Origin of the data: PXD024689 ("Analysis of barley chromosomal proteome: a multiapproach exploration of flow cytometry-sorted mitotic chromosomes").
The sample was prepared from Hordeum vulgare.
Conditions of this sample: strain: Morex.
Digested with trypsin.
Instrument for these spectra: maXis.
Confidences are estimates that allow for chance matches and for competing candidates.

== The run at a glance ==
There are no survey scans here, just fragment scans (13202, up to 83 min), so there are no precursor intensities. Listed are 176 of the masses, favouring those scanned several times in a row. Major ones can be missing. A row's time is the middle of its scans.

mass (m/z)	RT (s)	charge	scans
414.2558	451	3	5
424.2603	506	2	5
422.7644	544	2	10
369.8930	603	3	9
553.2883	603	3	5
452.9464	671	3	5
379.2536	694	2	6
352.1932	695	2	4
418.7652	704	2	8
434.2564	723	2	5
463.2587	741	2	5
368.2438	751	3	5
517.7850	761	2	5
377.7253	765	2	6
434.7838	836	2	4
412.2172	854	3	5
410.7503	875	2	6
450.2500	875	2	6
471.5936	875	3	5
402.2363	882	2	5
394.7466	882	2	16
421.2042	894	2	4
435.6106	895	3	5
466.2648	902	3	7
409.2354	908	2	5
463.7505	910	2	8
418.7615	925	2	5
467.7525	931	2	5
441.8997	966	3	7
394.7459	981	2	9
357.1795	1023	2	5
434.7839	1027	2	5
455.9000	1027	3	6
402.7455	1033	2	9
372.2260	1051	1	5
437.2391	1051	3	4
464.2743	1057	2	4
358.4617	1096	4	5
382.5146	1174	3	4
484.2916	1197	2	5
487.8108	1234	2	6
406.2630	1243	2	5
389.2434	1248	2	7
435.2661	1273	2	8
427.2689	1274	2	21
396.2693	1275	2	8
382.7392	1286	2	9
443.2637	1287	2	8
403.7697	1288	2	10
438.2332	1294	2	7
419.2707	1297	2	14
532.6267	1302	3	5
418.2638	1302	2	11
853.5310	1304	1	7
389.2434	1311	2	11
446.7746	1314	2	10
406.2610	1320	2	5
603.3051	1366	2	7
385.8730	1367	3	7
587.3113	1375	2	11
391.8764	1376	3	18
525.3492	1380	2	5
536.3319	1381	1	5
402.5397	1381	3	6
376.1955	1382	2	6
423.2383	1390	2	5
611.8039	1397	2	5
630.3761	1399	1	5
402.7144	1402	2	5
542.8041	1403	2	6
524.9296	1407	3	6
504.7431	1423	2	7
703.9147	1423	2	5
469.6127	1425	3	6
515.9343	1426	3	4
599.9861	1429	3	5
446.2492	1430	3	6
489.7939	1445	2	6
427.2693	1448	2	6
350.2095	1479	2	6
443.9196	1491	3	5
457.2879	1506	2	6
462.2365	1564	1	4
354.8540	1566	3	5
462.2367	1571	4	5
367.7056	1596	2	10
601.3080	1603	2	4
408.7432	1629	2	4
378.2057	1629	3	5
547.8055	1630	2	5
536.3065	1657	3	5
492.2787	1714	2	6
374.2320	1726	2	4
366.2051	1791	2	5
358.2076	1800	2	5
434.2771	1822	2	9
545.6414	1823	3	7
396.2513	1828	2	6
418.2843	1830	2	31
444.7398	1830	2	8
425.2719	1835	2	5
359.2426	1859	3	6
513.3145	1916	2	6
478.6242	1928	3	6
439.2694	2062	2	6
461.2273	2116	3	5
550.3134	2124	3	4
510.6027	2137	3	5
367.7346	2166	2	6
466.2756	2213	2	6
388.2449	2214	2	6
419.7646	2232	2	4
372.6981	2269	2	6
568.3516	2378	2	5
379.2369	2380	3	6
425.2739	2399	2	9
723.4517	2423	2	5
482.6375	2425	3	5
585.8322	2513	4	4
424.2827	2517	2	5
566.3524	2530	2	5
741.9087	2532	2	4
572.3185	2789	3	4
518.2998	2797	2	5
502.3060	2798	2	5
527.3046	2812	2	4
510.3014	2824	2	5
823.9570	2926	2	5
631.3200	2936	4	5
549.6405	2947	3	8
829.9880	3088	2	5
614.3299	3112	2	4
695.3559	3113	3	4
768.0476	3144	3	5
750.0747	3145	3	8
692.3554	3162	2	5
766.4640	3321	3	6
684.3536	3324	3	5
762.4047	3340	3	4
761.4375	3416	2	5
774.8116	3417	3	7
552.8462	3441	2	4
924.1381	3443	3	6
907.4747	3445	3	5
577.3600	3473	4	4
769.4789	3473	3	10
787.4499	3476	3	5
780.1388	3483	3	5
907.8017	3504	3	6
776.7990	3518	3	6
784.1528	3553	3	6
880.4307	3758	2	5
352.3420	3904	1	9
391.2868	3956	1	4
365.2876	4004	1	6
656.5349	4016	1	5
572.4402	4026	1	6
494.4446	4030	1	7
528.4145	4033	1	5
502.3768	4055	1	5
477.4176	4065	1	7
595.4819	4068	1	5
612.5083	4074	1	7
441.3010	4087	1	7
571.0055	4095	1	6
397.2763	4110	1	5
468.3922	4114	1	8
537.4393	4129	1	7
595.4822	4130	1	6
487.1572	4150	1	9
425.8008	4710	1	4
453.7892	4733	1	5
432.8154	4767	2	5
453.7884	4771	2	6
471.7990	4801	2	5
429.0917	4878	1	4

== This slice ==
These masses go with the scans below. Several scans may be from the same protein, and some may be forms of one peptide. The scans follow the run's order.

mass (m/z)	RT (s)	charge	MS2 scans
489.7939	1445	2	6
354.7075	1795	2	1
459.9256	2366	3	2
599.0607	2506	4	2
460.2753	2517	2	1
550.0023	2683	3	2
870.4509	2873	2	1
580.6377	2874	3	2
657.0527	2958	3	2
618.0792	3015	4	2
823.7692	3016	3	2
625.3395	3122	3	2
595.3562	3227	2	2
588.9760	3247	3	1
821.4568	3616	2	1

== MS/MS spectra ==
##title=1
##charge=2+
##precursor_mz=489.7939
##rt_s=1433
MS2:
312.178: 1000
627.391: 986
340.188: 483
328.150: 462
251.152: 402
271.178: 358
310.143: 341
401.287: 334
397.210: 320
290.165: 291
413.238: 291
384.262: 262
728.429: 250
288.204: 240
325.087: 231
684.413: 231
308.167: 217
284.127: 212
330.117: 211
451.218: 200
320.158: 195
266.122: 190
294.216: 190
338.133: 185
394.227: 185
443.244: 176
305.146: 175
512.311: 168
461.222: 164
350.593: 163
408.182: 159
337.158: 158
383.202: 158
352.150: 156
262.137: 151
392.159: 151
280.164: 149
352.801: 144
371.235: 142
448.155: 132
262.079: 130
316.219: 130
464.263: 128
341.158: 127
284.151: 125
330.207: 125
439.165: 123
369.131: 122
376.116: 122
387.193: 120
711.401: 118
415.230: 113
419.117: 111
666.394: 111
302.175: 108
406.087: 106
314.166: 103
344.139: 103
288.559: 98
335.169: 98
Peptide matches:
1. IHTPELLR | 90%
Identified fragments:
mz,ion
288.204,y2
401.287,y3
627.391,y5
728.429,y6
251.152,b2
271.178,y2-NH3
384.262,y3-NH3
512.311,y4-H2O
711.401,y6-NH3
310.143,internal TPE-H2O
328.150,internal TPE
340.188,internal PEL

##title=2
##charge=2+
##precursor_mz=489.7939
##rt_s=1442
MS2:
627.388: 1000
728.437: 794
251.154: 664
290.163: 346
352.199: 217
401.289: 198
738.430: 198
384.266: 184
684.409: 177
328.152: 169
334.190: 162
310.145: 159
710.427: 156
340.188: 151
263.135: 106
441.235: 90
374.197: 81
Same precursor as scan 1 and at about the same time. Shared peaks include that scan's b2, y3, y5 and y6.
Peptide matches:
1. IHTPELLR | 90%
Identified fragments:
mz,ion
401.289,y3
627.388,y5
728.437,y6
251.154,b2
352.199,b3
384.266,y3-NH3
710.427,y6-H2O
334.190,b3-H2O
310.145,internal TPE-H2O
328.152,internal TPE
340.188,internal PEL
441.235,internal TPEL

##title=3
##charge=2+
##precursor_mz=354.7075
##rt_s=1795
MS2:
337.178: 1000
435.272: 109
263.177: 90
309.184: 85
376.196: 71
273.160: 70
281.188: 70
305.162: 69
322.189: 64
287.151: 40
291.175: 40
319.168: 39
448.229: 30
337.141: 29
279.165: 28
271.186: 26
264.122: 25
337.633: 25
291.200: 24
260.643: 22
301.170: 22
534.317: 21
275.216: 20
Peptide matches: unknown

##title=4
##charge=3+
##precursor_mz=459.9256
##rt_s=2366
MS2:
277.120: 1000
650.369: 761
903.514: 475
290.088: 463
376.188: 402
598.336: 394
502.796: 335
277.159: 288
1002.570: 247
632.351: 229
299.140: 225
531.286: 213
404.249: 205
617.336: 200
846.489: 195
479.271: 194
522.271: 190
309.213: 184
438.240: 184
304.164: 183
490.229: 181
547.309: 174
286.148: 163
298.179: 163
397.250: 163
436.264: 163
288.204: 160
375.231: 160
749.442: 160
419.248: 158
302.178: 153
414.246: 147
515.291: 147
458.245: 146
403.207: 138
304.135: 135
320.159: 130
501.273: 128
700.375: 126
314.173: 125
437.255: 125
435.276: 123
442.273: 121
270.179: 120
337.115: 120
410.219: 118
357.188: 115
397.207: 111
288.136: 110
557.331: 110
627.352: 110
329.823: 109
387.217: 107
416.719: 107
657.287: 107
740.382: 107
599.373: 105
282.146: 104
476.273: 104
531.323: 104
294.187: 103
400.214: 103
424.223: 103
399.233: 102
Peptide matches:
1. VFEVGPVFRAEK | 90%
Identified fragments:
mz,ion
650.369,y5
749.442,y6
846.489,y7
903.514,y8
1002.570,y9
376.188,b3
632.351,y5-H2O
357.188,internal RAE

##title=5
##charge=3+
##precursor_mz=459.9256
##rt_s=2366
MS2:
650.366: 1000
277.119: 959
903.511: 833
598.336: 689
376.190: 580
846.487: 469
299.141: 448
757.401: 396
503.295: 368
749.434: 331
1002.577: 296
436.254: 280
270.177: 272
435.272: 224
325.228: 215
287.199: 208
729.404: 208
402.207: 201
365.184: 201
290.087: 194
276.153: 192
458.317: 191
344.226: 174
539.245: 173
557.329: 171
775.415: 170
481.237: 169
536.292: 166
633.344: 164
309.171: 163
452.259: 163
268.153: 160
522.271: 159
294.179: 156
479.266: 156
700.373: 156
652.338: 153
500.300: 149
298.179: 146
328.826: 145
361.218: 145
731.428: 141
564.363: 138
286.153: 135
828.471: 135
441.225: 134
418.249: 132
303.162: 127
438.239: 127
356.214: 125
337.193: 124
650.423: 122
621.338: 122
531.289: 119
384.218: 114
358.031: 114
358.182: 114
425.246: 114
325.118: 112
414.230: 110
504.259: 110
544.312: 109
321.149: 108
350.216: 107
The same precursor as scan 4 and at about the same time. The peaks in common include that scan's b3, y5, y6, y7, y8 and y9.
Peptide matches:
1. VFEVGPVFRAEK | 99%
Identified fragments:
mz,ion
276.153,y2
503.295,y4
650.366,y5
749.434,y6
846.487,y7
903.511,y8
452.259,y8++
1002.577,y9
376.190,b3
633.344,y5-NH3
731.428,y6-H2O
828.471,y7-H2O
358.182,b3-H2O
500.300,internal PVFR
504.259,internal FRAE

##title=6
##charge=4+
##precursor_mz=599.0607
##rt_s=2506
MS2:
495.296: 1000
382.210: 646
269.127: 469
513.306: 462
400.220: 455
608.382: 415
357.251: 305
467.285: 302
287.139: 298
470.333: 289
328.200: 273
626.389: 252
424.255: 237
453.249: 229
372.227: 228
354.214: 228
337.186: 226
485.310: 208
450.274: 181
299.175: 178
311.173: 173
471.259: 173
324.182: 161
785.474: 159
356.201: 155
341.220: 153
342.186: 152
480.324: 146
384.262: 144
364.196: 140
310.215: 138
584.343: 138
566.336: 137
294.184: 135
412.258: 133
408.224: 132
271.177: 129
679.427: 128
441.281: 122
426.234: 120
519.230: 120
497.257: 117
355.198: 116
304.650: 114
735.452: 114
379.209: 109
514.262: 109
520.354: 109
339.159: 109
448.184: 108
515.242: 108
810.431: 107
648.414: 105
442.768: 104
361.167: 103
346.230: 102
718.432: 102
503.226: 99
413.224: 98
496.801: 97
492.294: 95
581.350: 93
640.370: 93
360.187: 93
Peptide matches: unassigned

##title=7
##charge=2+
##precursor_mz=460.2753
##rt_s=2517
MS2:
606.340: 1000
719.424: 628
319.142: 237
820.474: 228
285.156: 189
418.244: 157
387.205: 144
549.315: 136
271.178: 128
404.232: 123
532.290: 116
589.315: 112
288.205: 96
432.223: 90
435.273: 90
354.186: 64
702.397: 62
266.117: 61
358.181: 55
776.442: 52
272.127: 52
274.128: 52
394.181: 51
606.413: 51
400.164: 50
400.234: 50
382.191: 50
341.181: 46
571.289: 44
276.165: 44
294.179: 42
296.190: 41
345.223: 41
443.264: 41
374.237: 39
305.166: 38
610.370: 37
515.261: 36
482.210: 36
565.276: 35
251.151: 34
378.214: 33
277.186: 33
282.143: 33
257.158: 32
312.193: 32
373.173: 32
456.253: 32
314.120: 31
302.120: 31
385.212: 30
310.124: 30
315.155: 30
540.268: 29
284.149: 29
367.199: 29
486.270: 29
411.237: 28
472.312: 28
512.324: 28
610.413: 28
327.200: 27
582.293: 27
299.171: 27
Peptide matches:
1. VTIGNFIR | 99%
Identified fragments:
mz,ion
288.205,y2
435.273,y3
549.315,y4
606.340,y5
719.424,y6
820.474,y7
271.178,y2-NH3
418.244,y3-NH3
532.290,y4-NH3
589.315,y5-NH3
702.397,y6-NH3
285.156,internal IGN
319.142,internal GNF
432.223,internal IGNF

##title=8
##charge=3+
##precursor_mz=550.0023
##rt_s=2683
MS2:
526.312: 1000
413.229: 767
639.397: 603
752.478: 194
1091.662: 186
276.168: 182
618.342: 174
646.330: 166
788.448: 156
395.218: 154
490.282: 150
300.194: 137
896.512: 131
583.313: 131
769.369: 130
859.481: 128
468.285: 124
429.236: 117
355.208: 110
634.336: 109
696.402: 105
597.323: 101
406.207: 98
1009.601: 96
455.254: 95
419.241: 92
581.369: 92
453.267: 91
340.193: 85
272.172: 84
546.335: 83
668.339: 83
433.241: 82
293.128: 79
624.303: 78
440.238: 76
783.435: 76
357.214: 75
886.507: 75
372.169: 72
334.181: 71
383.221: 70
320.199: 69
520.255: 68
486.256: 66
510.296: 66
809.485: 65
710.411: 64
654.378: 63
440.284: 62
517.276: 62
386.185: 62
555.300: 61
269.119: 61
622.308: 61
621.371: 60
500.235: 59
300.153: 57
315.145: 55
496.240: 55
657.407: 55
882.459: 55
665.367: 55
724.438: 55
Peptide matches:
1. SLVEKPELLLLHTR | 99%
Identified fragments:
mz,ion
276.168,y2
413.229,y3
526.312,y4
639.397,y5
320.199,y5++
752.478,y6
1091.662,y9
546.335,y9++
724.438,y12++
300.194,b3
429.236,b4
783.435,b7
896.512,b8
1009.601,b9
395.218,y3-H2O
357.214,internal VEK
468.285,internal KPEL

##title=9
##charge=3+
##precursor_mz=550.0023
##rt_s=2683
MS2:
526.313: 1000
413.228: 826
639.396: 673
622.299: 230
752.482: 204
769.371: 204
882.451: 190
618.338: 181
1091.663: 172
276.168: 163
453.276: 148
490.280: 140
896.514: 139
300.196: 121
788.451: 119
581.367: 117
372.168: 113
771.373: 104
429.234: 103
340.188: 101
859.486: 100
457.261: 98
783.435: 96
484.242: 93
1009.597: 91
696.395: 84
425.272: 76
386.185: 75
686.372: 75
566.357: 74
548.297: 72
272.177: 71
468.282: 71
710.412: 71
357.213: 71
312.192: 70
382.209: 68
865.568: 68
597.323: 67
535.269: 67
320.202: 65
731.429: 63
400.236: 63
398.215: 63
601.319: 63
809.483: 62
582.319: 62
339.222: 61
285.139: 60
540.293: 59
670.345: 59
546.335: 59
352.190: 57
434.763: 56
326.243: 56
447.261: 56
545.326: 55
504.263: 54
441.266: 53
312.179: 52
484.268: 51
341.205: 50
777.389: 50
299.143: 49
Same precursor as scan 8 and at about the same time. Shared peaks include that scan's y2, y3, y4, y5, y5++, y6, y9 and y9++.
Peptide matches:
1. SLVEKPELLLLHTR | 99%
Identified fragments:
mz,ion
276.168,y2
413.228,y3
526.313,y4
639.396,y5
320.202,y5++
752.482,y6
865.568,y7
1091.663,y9
546.335,y9++
300.196,b3
429.234,b4
783.435,b7
896.514,b8
1009.597,b9
340.188,internal PEL
357.213,internal VEK
453.276,internal PELL
468.282,internal KPEL
484.242,internal EKPE
566.357,internal PELLL

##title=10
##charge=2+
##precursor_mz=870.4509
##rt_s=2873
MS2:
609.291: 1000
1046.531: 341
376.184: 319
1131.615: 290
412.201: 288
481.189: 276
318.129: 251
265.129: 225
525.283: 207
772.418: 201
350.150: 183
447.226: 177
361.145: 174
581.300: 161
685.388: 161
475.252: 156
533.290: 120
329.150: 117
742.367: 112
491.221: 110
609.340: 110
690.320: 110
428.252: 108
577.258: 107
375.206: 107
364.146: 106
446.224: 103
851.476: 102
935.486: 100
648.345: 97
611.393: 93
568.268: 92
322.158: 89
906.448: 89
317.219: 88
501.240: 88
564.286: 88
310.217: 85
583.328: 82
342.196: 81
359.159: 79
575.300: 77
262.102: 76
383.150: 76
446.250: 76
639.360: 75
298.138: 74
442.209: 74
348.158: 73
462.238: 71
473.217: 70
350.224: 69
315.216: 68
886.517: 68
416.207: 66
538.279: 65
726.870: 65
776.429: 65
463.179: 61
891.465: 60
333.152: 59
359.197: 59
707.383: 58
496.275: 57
Peptide matches:
1. KMWYPVYSPLVNDK | 99%
Identified fragments:
mz,ion
376.184,y3
475.252,y4
685.388,y6
772.418,y7
935.486,y8
1131.615,y10
446.224,b3
609.291,b4
359.159,y3-NH3
568.268,b9-NH3++
348.158,internal YSP
447.226,internal PVYS
481.189,internal MWY

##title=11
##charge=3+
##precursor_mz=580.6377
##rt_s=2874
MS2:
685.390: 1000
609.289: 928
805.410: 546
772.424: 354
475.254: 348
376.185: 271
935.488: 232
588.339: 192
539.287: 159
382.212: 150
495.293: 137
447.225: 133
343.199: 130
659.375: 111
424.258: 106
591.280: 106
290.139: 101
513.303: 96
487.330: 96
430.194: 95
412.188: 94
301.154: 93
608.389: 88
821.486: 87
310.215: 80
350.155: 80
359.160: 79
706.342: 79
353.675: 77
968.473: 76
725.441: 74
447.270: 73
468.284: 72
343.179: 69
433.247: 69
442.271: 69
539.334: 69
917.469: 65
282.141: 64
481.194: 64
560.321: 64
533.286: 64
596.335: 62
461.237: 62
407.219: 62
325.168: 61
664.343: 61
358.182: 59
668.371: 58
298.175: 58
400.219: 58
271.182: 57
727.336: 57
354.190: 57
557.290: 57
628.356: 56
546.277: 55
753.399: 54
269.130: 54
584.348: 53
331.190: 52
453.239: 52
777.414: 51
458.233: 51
The same neutral mass as scan 10, in a different charge state and at about the same time. Recurring here: scan 10's b4, y3, y4, y6, y7 and y8.
Peptide matches:
1. KMWYPVYSPLVNDK | 99%
Identified fragments:
mz,ion
376.185,y3
475.254,y4
588.339,y5
685.390,y6
343.199,y6++
772.424,y7
935.488,y8
609.289,b4
706.342,b5
353.675,b5++
805.410,b6
968.473,b7
359.160,y3-NH3
668.371,y6-NH3
917.469,y8-H2O
591.280,b4-H2O
777.414,a6
298.175,internal SPL
310.215,internal PLV
350.155,internal WY
424.258,internal PLVN
447.225,internal PVYS
481.194,internal MWY
539.287,internal PLVND
546.277,internal WYPV

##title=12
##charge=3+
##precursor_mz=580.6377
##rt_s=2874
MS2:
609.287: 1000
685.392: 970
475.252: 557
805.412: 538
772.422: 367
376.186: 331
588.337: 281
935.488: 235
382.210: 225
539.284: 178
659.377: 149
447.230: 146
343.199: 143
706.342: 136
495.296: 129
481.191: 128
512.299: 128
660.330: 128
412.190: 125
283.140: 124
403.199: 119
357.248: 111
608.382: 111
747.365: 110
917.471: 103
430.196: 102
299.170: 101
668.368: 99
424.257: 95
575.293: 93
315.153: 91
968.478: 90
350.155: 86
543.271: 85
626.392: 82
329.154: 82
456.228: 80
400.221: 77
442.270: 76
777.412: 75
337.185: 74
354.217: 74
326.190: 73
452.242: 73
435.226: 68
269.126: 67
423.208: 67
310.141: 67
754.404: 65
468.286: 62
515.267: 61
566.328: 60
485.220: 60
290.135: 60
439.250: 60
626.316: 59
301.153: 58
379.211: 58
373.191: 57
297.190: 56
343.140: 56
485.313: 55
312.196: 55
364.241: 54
Same precursor as scan 11 and at about the same time. Shared peaks include scan 11's b7, y3, y4, y5, y6, y6++, y7 and y8.
Peptide matches:
1. KMWYPVYSPLVNDK | 99%
Identified fragments:
mz,ion
376.186,y3
475.252,y4
588.337,y5
685.392,y6
343.199,y6++
772.422,y7
935.488,y8
609.287,b4
706.342,b5
805.412,b6
968.478,b7
668.368,y6-NH3
754.404,y7-H2O
917.471,y8-H2O
777.412,a6
424.257,internal PLVN
447.230,internal PVYS
481.191,internal MWY
539.284,internal PLVND

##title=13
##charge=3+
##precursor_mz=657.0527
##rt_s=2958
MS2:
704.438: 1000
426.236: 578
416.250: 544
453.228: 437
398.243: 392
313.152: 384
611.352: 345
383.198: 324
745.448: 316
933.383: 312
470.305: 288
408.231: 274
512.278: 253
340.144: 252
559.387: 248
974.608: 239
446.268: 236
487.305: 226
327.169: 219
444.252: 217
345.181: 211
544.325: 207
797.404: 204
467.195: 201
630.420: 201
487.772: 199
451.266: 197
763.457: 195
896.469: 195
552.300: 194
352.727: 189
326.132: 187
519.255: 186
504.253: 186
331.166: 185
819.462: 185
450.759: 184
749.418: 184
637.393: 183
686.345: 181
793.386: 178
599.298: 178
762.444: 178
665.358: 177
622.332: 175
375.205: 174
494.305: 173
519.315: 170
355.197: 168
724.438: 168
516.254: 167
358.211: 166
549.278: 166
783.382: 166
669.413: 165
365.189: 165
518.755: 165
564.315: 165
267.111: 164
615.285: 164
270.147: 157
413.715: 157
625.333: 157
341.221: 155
Peptide matches:
1. VGSSIAMHIVAAKPLFLSK | 90%
Identified fragments:
mz,ion
494.305,y4
704.438,y6
352.727,y6++
974.608,y9
763.457,y14++
331.166,b4
444.252,b5
783.382,b8
896.469,b9
313.152,b4-H2O
426.236,b5-H2O
383.198,b8-H2O++
345.181,internal GSSI

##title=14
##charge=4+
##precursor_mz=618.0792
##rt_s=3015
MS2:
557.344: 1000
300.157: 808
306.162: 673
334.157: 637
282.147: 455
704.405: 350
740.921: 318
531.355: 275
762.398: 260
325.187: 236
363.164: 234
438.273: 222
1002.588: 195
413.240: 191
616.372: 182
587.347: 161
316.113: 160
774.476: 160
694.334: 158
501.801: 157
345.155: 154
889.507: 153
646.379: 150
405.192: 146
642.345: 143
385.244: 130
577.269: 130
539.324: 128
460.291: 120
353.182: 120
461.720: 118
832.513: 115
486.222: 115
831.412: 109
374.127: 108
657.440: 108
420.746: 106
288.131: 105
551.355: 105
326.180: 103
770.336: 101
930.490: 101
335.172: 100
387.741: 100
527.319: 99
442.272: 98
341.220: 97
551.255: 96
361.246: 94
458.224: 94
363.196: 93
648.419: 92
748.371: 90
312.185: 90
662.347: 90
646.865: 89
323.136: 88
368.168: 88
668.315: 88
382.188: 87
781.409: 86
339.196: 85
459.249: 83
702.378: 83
Peptide matches:
1. IGELGEGHNQFWVLDKDGLITK | 90%
Identified fragments:
mz,ion
361.246,y3
531.355,y5
646.379,y6
774.476,y7
387.741,y7++
889.507,y8
1002.588,y9
501.801,y9++
300.157,b3
413.240,b4
282.147,b3-H2O
385.244,a4

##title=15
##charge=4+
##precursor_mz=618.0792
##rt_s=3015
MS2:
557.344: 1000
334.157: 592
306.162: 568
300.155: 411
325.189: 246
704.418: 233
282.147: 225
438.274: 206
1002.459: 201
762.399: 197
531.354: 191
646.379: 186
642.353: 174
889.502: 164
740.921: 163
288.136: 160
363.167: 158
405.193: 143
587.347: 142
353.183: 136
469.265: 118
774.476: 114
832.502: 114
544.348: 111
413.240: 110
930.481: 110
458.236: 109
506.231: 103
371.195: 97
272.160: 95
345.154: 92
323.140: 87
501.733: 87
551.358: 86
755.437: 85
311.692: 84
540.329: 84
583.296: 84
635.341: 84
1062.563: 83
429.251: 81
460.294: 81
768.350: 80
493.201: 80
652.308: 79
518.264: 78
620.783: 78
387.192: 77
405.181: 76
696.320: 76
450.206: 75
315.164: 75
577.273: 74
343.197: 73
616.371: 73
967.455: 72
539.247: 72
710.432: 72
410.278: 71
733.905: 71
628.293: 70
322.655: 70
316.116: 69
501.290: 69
Same precursor as scan 14 and at about the same time. The peaks in common include that scan's b3, b4, y5, y6, y7 and y8.
Peptide matches:
1. IGELGEGHNQFWVLDKDGLITK | 90%
Identified fragments:
mz,ion
531.354,y5
646.379,y6
774.476,y7
889.502,y8
300.155,b3
413.240,b4
282.147,b3-H2O
272.160,a3

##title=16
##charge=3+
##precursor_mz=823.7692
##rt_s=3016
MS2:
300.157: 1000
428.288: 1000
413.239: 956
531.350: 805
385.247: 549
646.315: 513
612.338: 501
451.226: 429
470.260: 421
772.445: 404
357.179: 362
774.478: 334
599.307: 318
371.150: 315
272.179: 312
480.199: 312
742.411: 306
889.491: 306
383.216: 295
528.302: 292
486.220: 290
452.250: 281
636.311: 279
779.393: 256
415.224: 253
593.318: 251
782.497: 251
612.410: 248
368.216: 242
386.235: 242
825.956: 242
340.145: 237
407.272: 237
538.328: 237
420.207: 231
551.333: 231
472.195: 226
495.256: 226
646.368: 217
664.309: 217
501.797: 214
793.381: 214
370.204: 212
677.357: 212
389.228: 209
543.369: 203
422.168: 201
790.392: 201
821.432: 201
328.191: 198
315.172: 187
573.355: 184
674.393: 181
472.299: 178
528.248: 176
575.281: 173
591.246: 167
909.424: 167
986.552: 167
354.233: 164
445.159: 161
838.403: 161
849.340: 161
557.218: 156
Same neutral mass as scan 14, in a different charge state and at about the same time. Shared peaks include scan 14's b3, b4, y5, y6, y7, y8 and y9++.
Peptide matches:
1. IGELGEGHNQFWVLDKDGLITK | 99%
Identified fragments:
mz,ion
531.350,y5
646.368,y6
774.478,y7
889.491,y8
501.797,y9++
551.333,y10++
300.157,b3
413.239,b4
470.260,b5
599.307,b6
793.381,b8
452.250,b5-H2O
385.247,a4
357.179,internal GELG

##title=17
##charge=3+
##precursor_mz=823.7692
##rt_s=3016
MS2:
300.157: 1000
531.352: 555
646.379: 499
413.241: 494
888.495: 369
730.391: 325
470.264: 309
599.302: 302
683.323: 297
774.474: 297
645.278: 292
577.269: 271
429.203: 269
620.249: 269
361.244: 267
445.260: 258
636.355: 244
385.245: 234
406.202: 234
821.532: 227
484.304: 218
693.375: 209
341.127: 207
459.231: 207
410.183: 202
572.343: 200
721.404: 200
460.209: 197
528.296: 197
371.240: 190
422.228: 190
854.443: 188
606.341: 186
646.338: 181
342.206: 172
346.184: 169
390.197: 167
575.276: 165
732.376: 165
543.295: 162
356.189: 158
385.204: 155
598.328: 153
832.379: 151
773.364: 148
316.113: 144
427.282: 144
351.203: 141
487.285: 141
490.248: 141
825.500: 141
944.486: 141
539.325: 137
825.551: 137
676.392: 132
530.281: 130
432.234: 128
Same precursor as scan 16 and at about the same time. Recurring here: that scan's b3, b4, b5, b6, y5, y6 and y7.
Peptide matches:
1. IGELGEGHNQFWVLDKDGLITK | 90%
Identified fragments:
mz,ion
361.244,y3
531.352,y5
646.379,y6
774.474,y7
445.260,y8++
300.157,b3
413.241,b4
470.264,b5
599.302,b6
385.245,a4
429.203,internal ELGE

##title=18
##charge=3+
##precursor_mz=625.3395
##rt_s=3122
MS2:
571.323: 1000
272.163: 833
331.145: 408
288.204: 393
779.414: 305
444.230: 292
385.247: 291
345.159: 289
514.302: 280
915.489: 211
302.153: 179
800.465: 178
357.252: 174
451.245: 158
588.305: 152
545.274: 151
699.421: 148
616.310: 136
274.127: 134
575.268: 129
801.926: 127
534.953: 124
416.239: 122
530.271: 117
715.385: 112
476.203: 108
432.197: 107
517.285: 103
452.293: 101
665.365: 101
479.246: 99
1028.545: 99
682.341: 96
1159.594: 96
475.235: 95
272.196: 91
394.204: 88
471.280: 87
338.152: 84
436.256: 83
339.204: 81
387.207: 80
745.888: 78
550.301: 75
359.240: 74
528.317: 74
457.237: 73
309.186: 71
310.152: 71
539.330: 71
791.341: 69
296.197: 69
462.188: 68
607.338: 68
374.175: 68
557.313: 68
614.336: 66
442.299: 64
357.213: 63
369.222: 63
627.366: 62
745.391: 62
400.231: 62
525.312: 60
Peptide matches:
1. TGILC[Carbamidomethyl]AVMLDTKGPEIR | 99%
Identified fragments:
mz,ion
288.204,y2
514.302,y4
571.323,y5
699.421,y6
800.465,y7
915.489,y8
665.365,y12++
745.391,y13++
801.926,y14++
534.953,y14+++
272.163,b3
385.247,b4
545.274,b5
616.310,b6
715.385,b7
357.252,a4
517.285,a5
302.153,internal AVM
331.145,internal C[Carbamidomethyl]AV
345.159,internal LC[Carbamidomethyl]A
387.207,internal ILC[Carbamidomethyl]
444.230,internal GILC[Carbamidomethyl]
462.188,internal C[Carbamidomethyl]AVM
745.888,y13++ isotope

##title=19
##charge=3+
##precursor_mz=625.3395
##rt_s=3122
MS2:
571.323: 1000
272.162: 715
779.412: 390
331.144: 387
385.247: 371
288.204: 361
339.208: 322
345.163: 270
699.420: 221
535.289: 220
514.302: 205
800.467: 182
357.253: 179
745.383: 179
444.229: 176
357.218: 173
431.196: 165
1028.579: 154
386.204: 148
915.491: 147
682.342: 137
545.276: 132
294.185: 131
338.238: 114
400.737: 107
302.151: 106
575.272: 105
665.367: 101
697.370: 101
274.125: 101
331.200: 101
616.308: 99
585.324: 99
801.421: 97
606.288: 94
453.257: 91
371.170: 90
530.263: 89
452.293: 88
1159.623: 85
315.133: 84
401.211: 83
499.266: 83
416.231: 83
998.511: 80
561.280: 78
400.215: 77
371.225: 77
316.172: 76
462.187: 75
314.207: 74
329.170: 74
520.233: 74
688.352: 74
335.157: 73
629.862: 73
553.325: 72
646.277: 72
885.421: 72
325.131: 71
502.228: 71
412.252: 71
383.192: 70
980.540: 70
The same precursor as scan 18 and at about the same time. Shared peaks include scan 18's y2, y4, y5, y6, y7, y8, y12++ and y13++.
Peptide matches:
1. TGILC[Carbamidomethyl]AVMLDTKGPEIR | 99%
Identified fragments:
mz,ion
288.204,y2
514.302,y4
571.323,y5
699.420,y6
800.467,y7
400.737,y7++
915.491,y8
1028.579,y9
1159.623,y10
665.367,y12++
745.383,y13++
272.162,b3
385.247,b4
545.276,b5
697.370,b7-H2O
357.253,a4
274.125,internal LC[Carbamidomethyl]
331.144,internal C[Carbamidomethyl]AV
345.163,internal LC[Carbamidomethyl]A
444.229,internal GILC[Carbamidomethyl]
462.187,internal C[Carbamidomethyl]AVM

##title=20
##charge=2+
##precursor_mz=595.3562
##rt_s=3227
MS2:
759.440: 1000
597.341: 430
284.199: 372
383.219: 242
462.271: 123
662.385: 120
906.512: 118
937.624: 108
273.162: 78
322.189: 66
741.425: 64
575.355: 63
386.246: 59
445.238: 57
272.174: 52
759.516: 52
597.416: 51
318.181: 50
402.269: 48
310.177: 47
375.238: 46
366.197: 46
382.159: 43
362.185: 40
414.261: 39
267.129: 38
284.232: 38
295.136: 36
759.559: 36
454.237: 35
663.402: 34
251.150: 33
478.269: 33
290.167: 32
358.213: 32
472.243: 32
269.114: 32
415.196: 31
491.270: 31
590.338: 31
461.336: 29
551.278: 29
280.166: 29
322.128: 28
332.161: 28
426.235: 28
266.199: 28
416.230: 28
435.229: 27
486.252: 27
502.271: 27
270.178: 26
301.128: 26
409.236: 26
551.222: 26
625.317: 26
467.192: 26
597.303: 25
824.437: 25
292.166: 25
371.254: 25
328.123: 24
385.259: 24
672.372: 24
Peptide matches:
1. GILFPSISSIR | 99%
Identified fragments:
mz,ion
375.238,y3
462.271,y4
575.355,y5
662.385,y6
759.440,y7
906.512,y8
284.199,b3
358.213,y3-NH3
741.425,y7-H2O
597.341,b6-H2O
332.161,internal FPS
472.243,internal PSISS

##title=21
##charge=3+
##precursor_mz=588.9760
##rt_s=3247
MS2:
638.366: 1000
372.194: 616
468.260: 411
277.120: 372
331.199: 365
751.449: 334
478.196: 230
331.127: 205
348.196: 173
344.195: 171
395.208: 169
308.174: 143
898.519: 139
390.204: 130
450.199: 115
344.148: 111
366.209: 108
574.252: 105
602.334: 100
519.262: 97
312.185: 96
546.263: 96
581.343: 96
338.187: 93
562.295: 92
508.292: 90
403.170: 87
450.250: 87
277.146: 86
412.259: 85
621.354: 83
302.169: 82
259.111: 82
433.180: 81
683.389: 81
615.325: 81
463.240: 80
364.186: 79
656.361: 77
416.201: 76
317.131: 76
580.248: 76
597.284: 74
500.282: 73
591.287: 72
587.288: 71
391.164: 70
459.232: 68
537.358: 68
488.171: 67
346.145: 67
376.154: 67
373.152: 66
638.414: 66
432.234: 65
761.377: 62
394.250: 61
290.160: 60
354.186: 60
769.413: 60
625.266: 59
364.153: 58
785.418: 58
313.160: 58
Peptide matches:
1. EFLFSENFIGIHSPK | 99%
Identified fragments:
mz,ion
331.199,y3
468.260,y4
581.343,y5
638.366,y6
751.449,y7
898.519,y8
277.120,b2
390.204,b3
761.377,b13++
450.250,y4-H2O
562.295,y10-H2O++
259.111,b2-H2O
372.194,b3-H2O
519.262,b4-H2O
308.174,internal GIH
331.127,internal SEN
346.145,internal FSE-H2O
348.196,internal LFS
364.153,internal FSE
373.152,internal ENF-H2O
391.164,internal ENF
395.208,internal GIHS
478.196,internal FSEN

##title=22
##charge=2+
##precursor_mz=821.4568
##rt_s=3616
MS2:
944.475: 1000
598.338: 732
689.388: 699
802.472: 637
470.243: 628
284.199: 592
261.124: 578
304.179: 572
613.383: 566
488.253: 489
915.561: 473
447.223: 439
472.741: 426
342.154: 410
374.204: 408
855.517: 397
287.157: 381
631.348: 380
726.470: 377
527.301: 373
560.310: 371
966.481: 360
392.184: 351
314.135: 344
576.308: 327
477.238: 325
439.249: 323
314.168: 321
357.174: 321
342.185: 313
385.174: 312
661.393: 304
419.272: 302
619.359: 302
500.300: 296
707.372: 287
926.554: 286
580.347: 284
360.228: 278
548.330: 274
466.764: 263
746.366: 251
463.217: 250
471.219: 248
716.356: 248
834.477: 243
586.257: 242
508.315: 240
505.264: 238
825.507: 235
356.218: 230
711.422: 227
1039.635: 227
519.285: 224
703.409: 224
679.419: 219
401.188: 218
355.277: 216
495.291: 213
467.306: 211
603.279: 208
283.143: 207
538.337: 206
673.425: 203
Peptide matches:
1. FRPVLLEALDNLNQ | 99%
Identified fragments:
mz,ion
261.124,y2
374.204,y3
488.253,y4
603.279,y5
716.356,y6
304.179,b2
500.300,b4
613.383,b5
726.470,b6
855.517,b7
926.554,b8
1039.635,b9
357.174,y3-NH3
471.219,y4-NH3
586.257,y5-NH3
287.157,b2-NH3
356.218,internal LLE

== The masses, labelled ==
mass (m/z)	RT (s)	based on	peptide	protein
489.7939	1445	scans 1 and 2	IHTPELLR	aspartate--tRNA ligase (F2DVI5)
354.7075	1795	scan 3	unlabelled	-
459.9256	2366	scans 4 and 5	VFEVGPVFRAEK	aspartate--tRNA ligase (F2DVI5)
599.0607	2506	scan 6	unlabelled	-
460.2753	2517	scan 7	VTIGNFIR	Elongation factor Ts, mitochondrial (F2EDF6)
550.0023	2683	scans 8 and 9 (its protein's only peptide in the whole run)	SLVEKPELLLLHTR	Dihydrolipoamide acetyltransferase component of pyruvate dehydrogenase complex (A0A8I6WWW2) (rests on one peptide)
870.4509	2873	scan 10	KMWYPVYSPLVNDK	Malic enzyme (A0A8I6WSL2)
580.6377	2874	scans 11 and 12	KMWYPVYSPLVNDK	Malic enzyme (A0A8I6WSL2)
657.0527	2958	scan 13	VGSSIAMHIVAAKPLFLSK	Elongation factor Ts, mitochondrial (F2EDF6)
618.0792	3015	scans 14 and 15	IGELGEGHNQFWVLDKDGLITK	Malic enzyme (A0A8I6WSL2)
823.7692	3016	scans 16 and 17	IGELGEGHNQFWVLDKDGLITK	Malic enzyme (A0A8I6WSL2)
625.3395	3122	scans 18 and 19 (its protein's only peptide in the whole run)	TGILC[Carbamidomethyl]AVMLDTKGPEIR	Pyruvate kinase (F2CS51) (rests on one peptide)
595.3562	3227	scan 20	GILFPSISSIR	Malic enzyme (A0A8I6WSL2)
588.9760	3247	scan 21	EFLFSENFIGIHSPK	aspartate--tRNA ligase (F2DVI5)
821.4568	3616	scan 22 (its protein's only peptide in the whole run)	FRPVLLEALDNLNQ	Predicted protein (F2D250) (rests on one peptide)

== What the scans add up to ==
- Scans 1, 2, 4, 5 and 21: 3 peptides of aspartate--tRNA ligase (LOC123451957, F2DVI5). These scans cover residues 251-265, 308-319 and 475-482 of its 544 residues.
- Scans 7 and 13: 2 peptides of Elongation factor Ts, mitochondrial (LOC123407631, F2EDF6). These scans cover residues 257-275 and 349-356 of its 379 residues.
- Scans 10, 11, 12, 14, 15, 16, 17 and 20: 3 peptides of Malic enzyme (LOC123433416, A0A8I6WSL2). These scans cover residues 402-423, 587-597 and 643-656 of its 656 residues.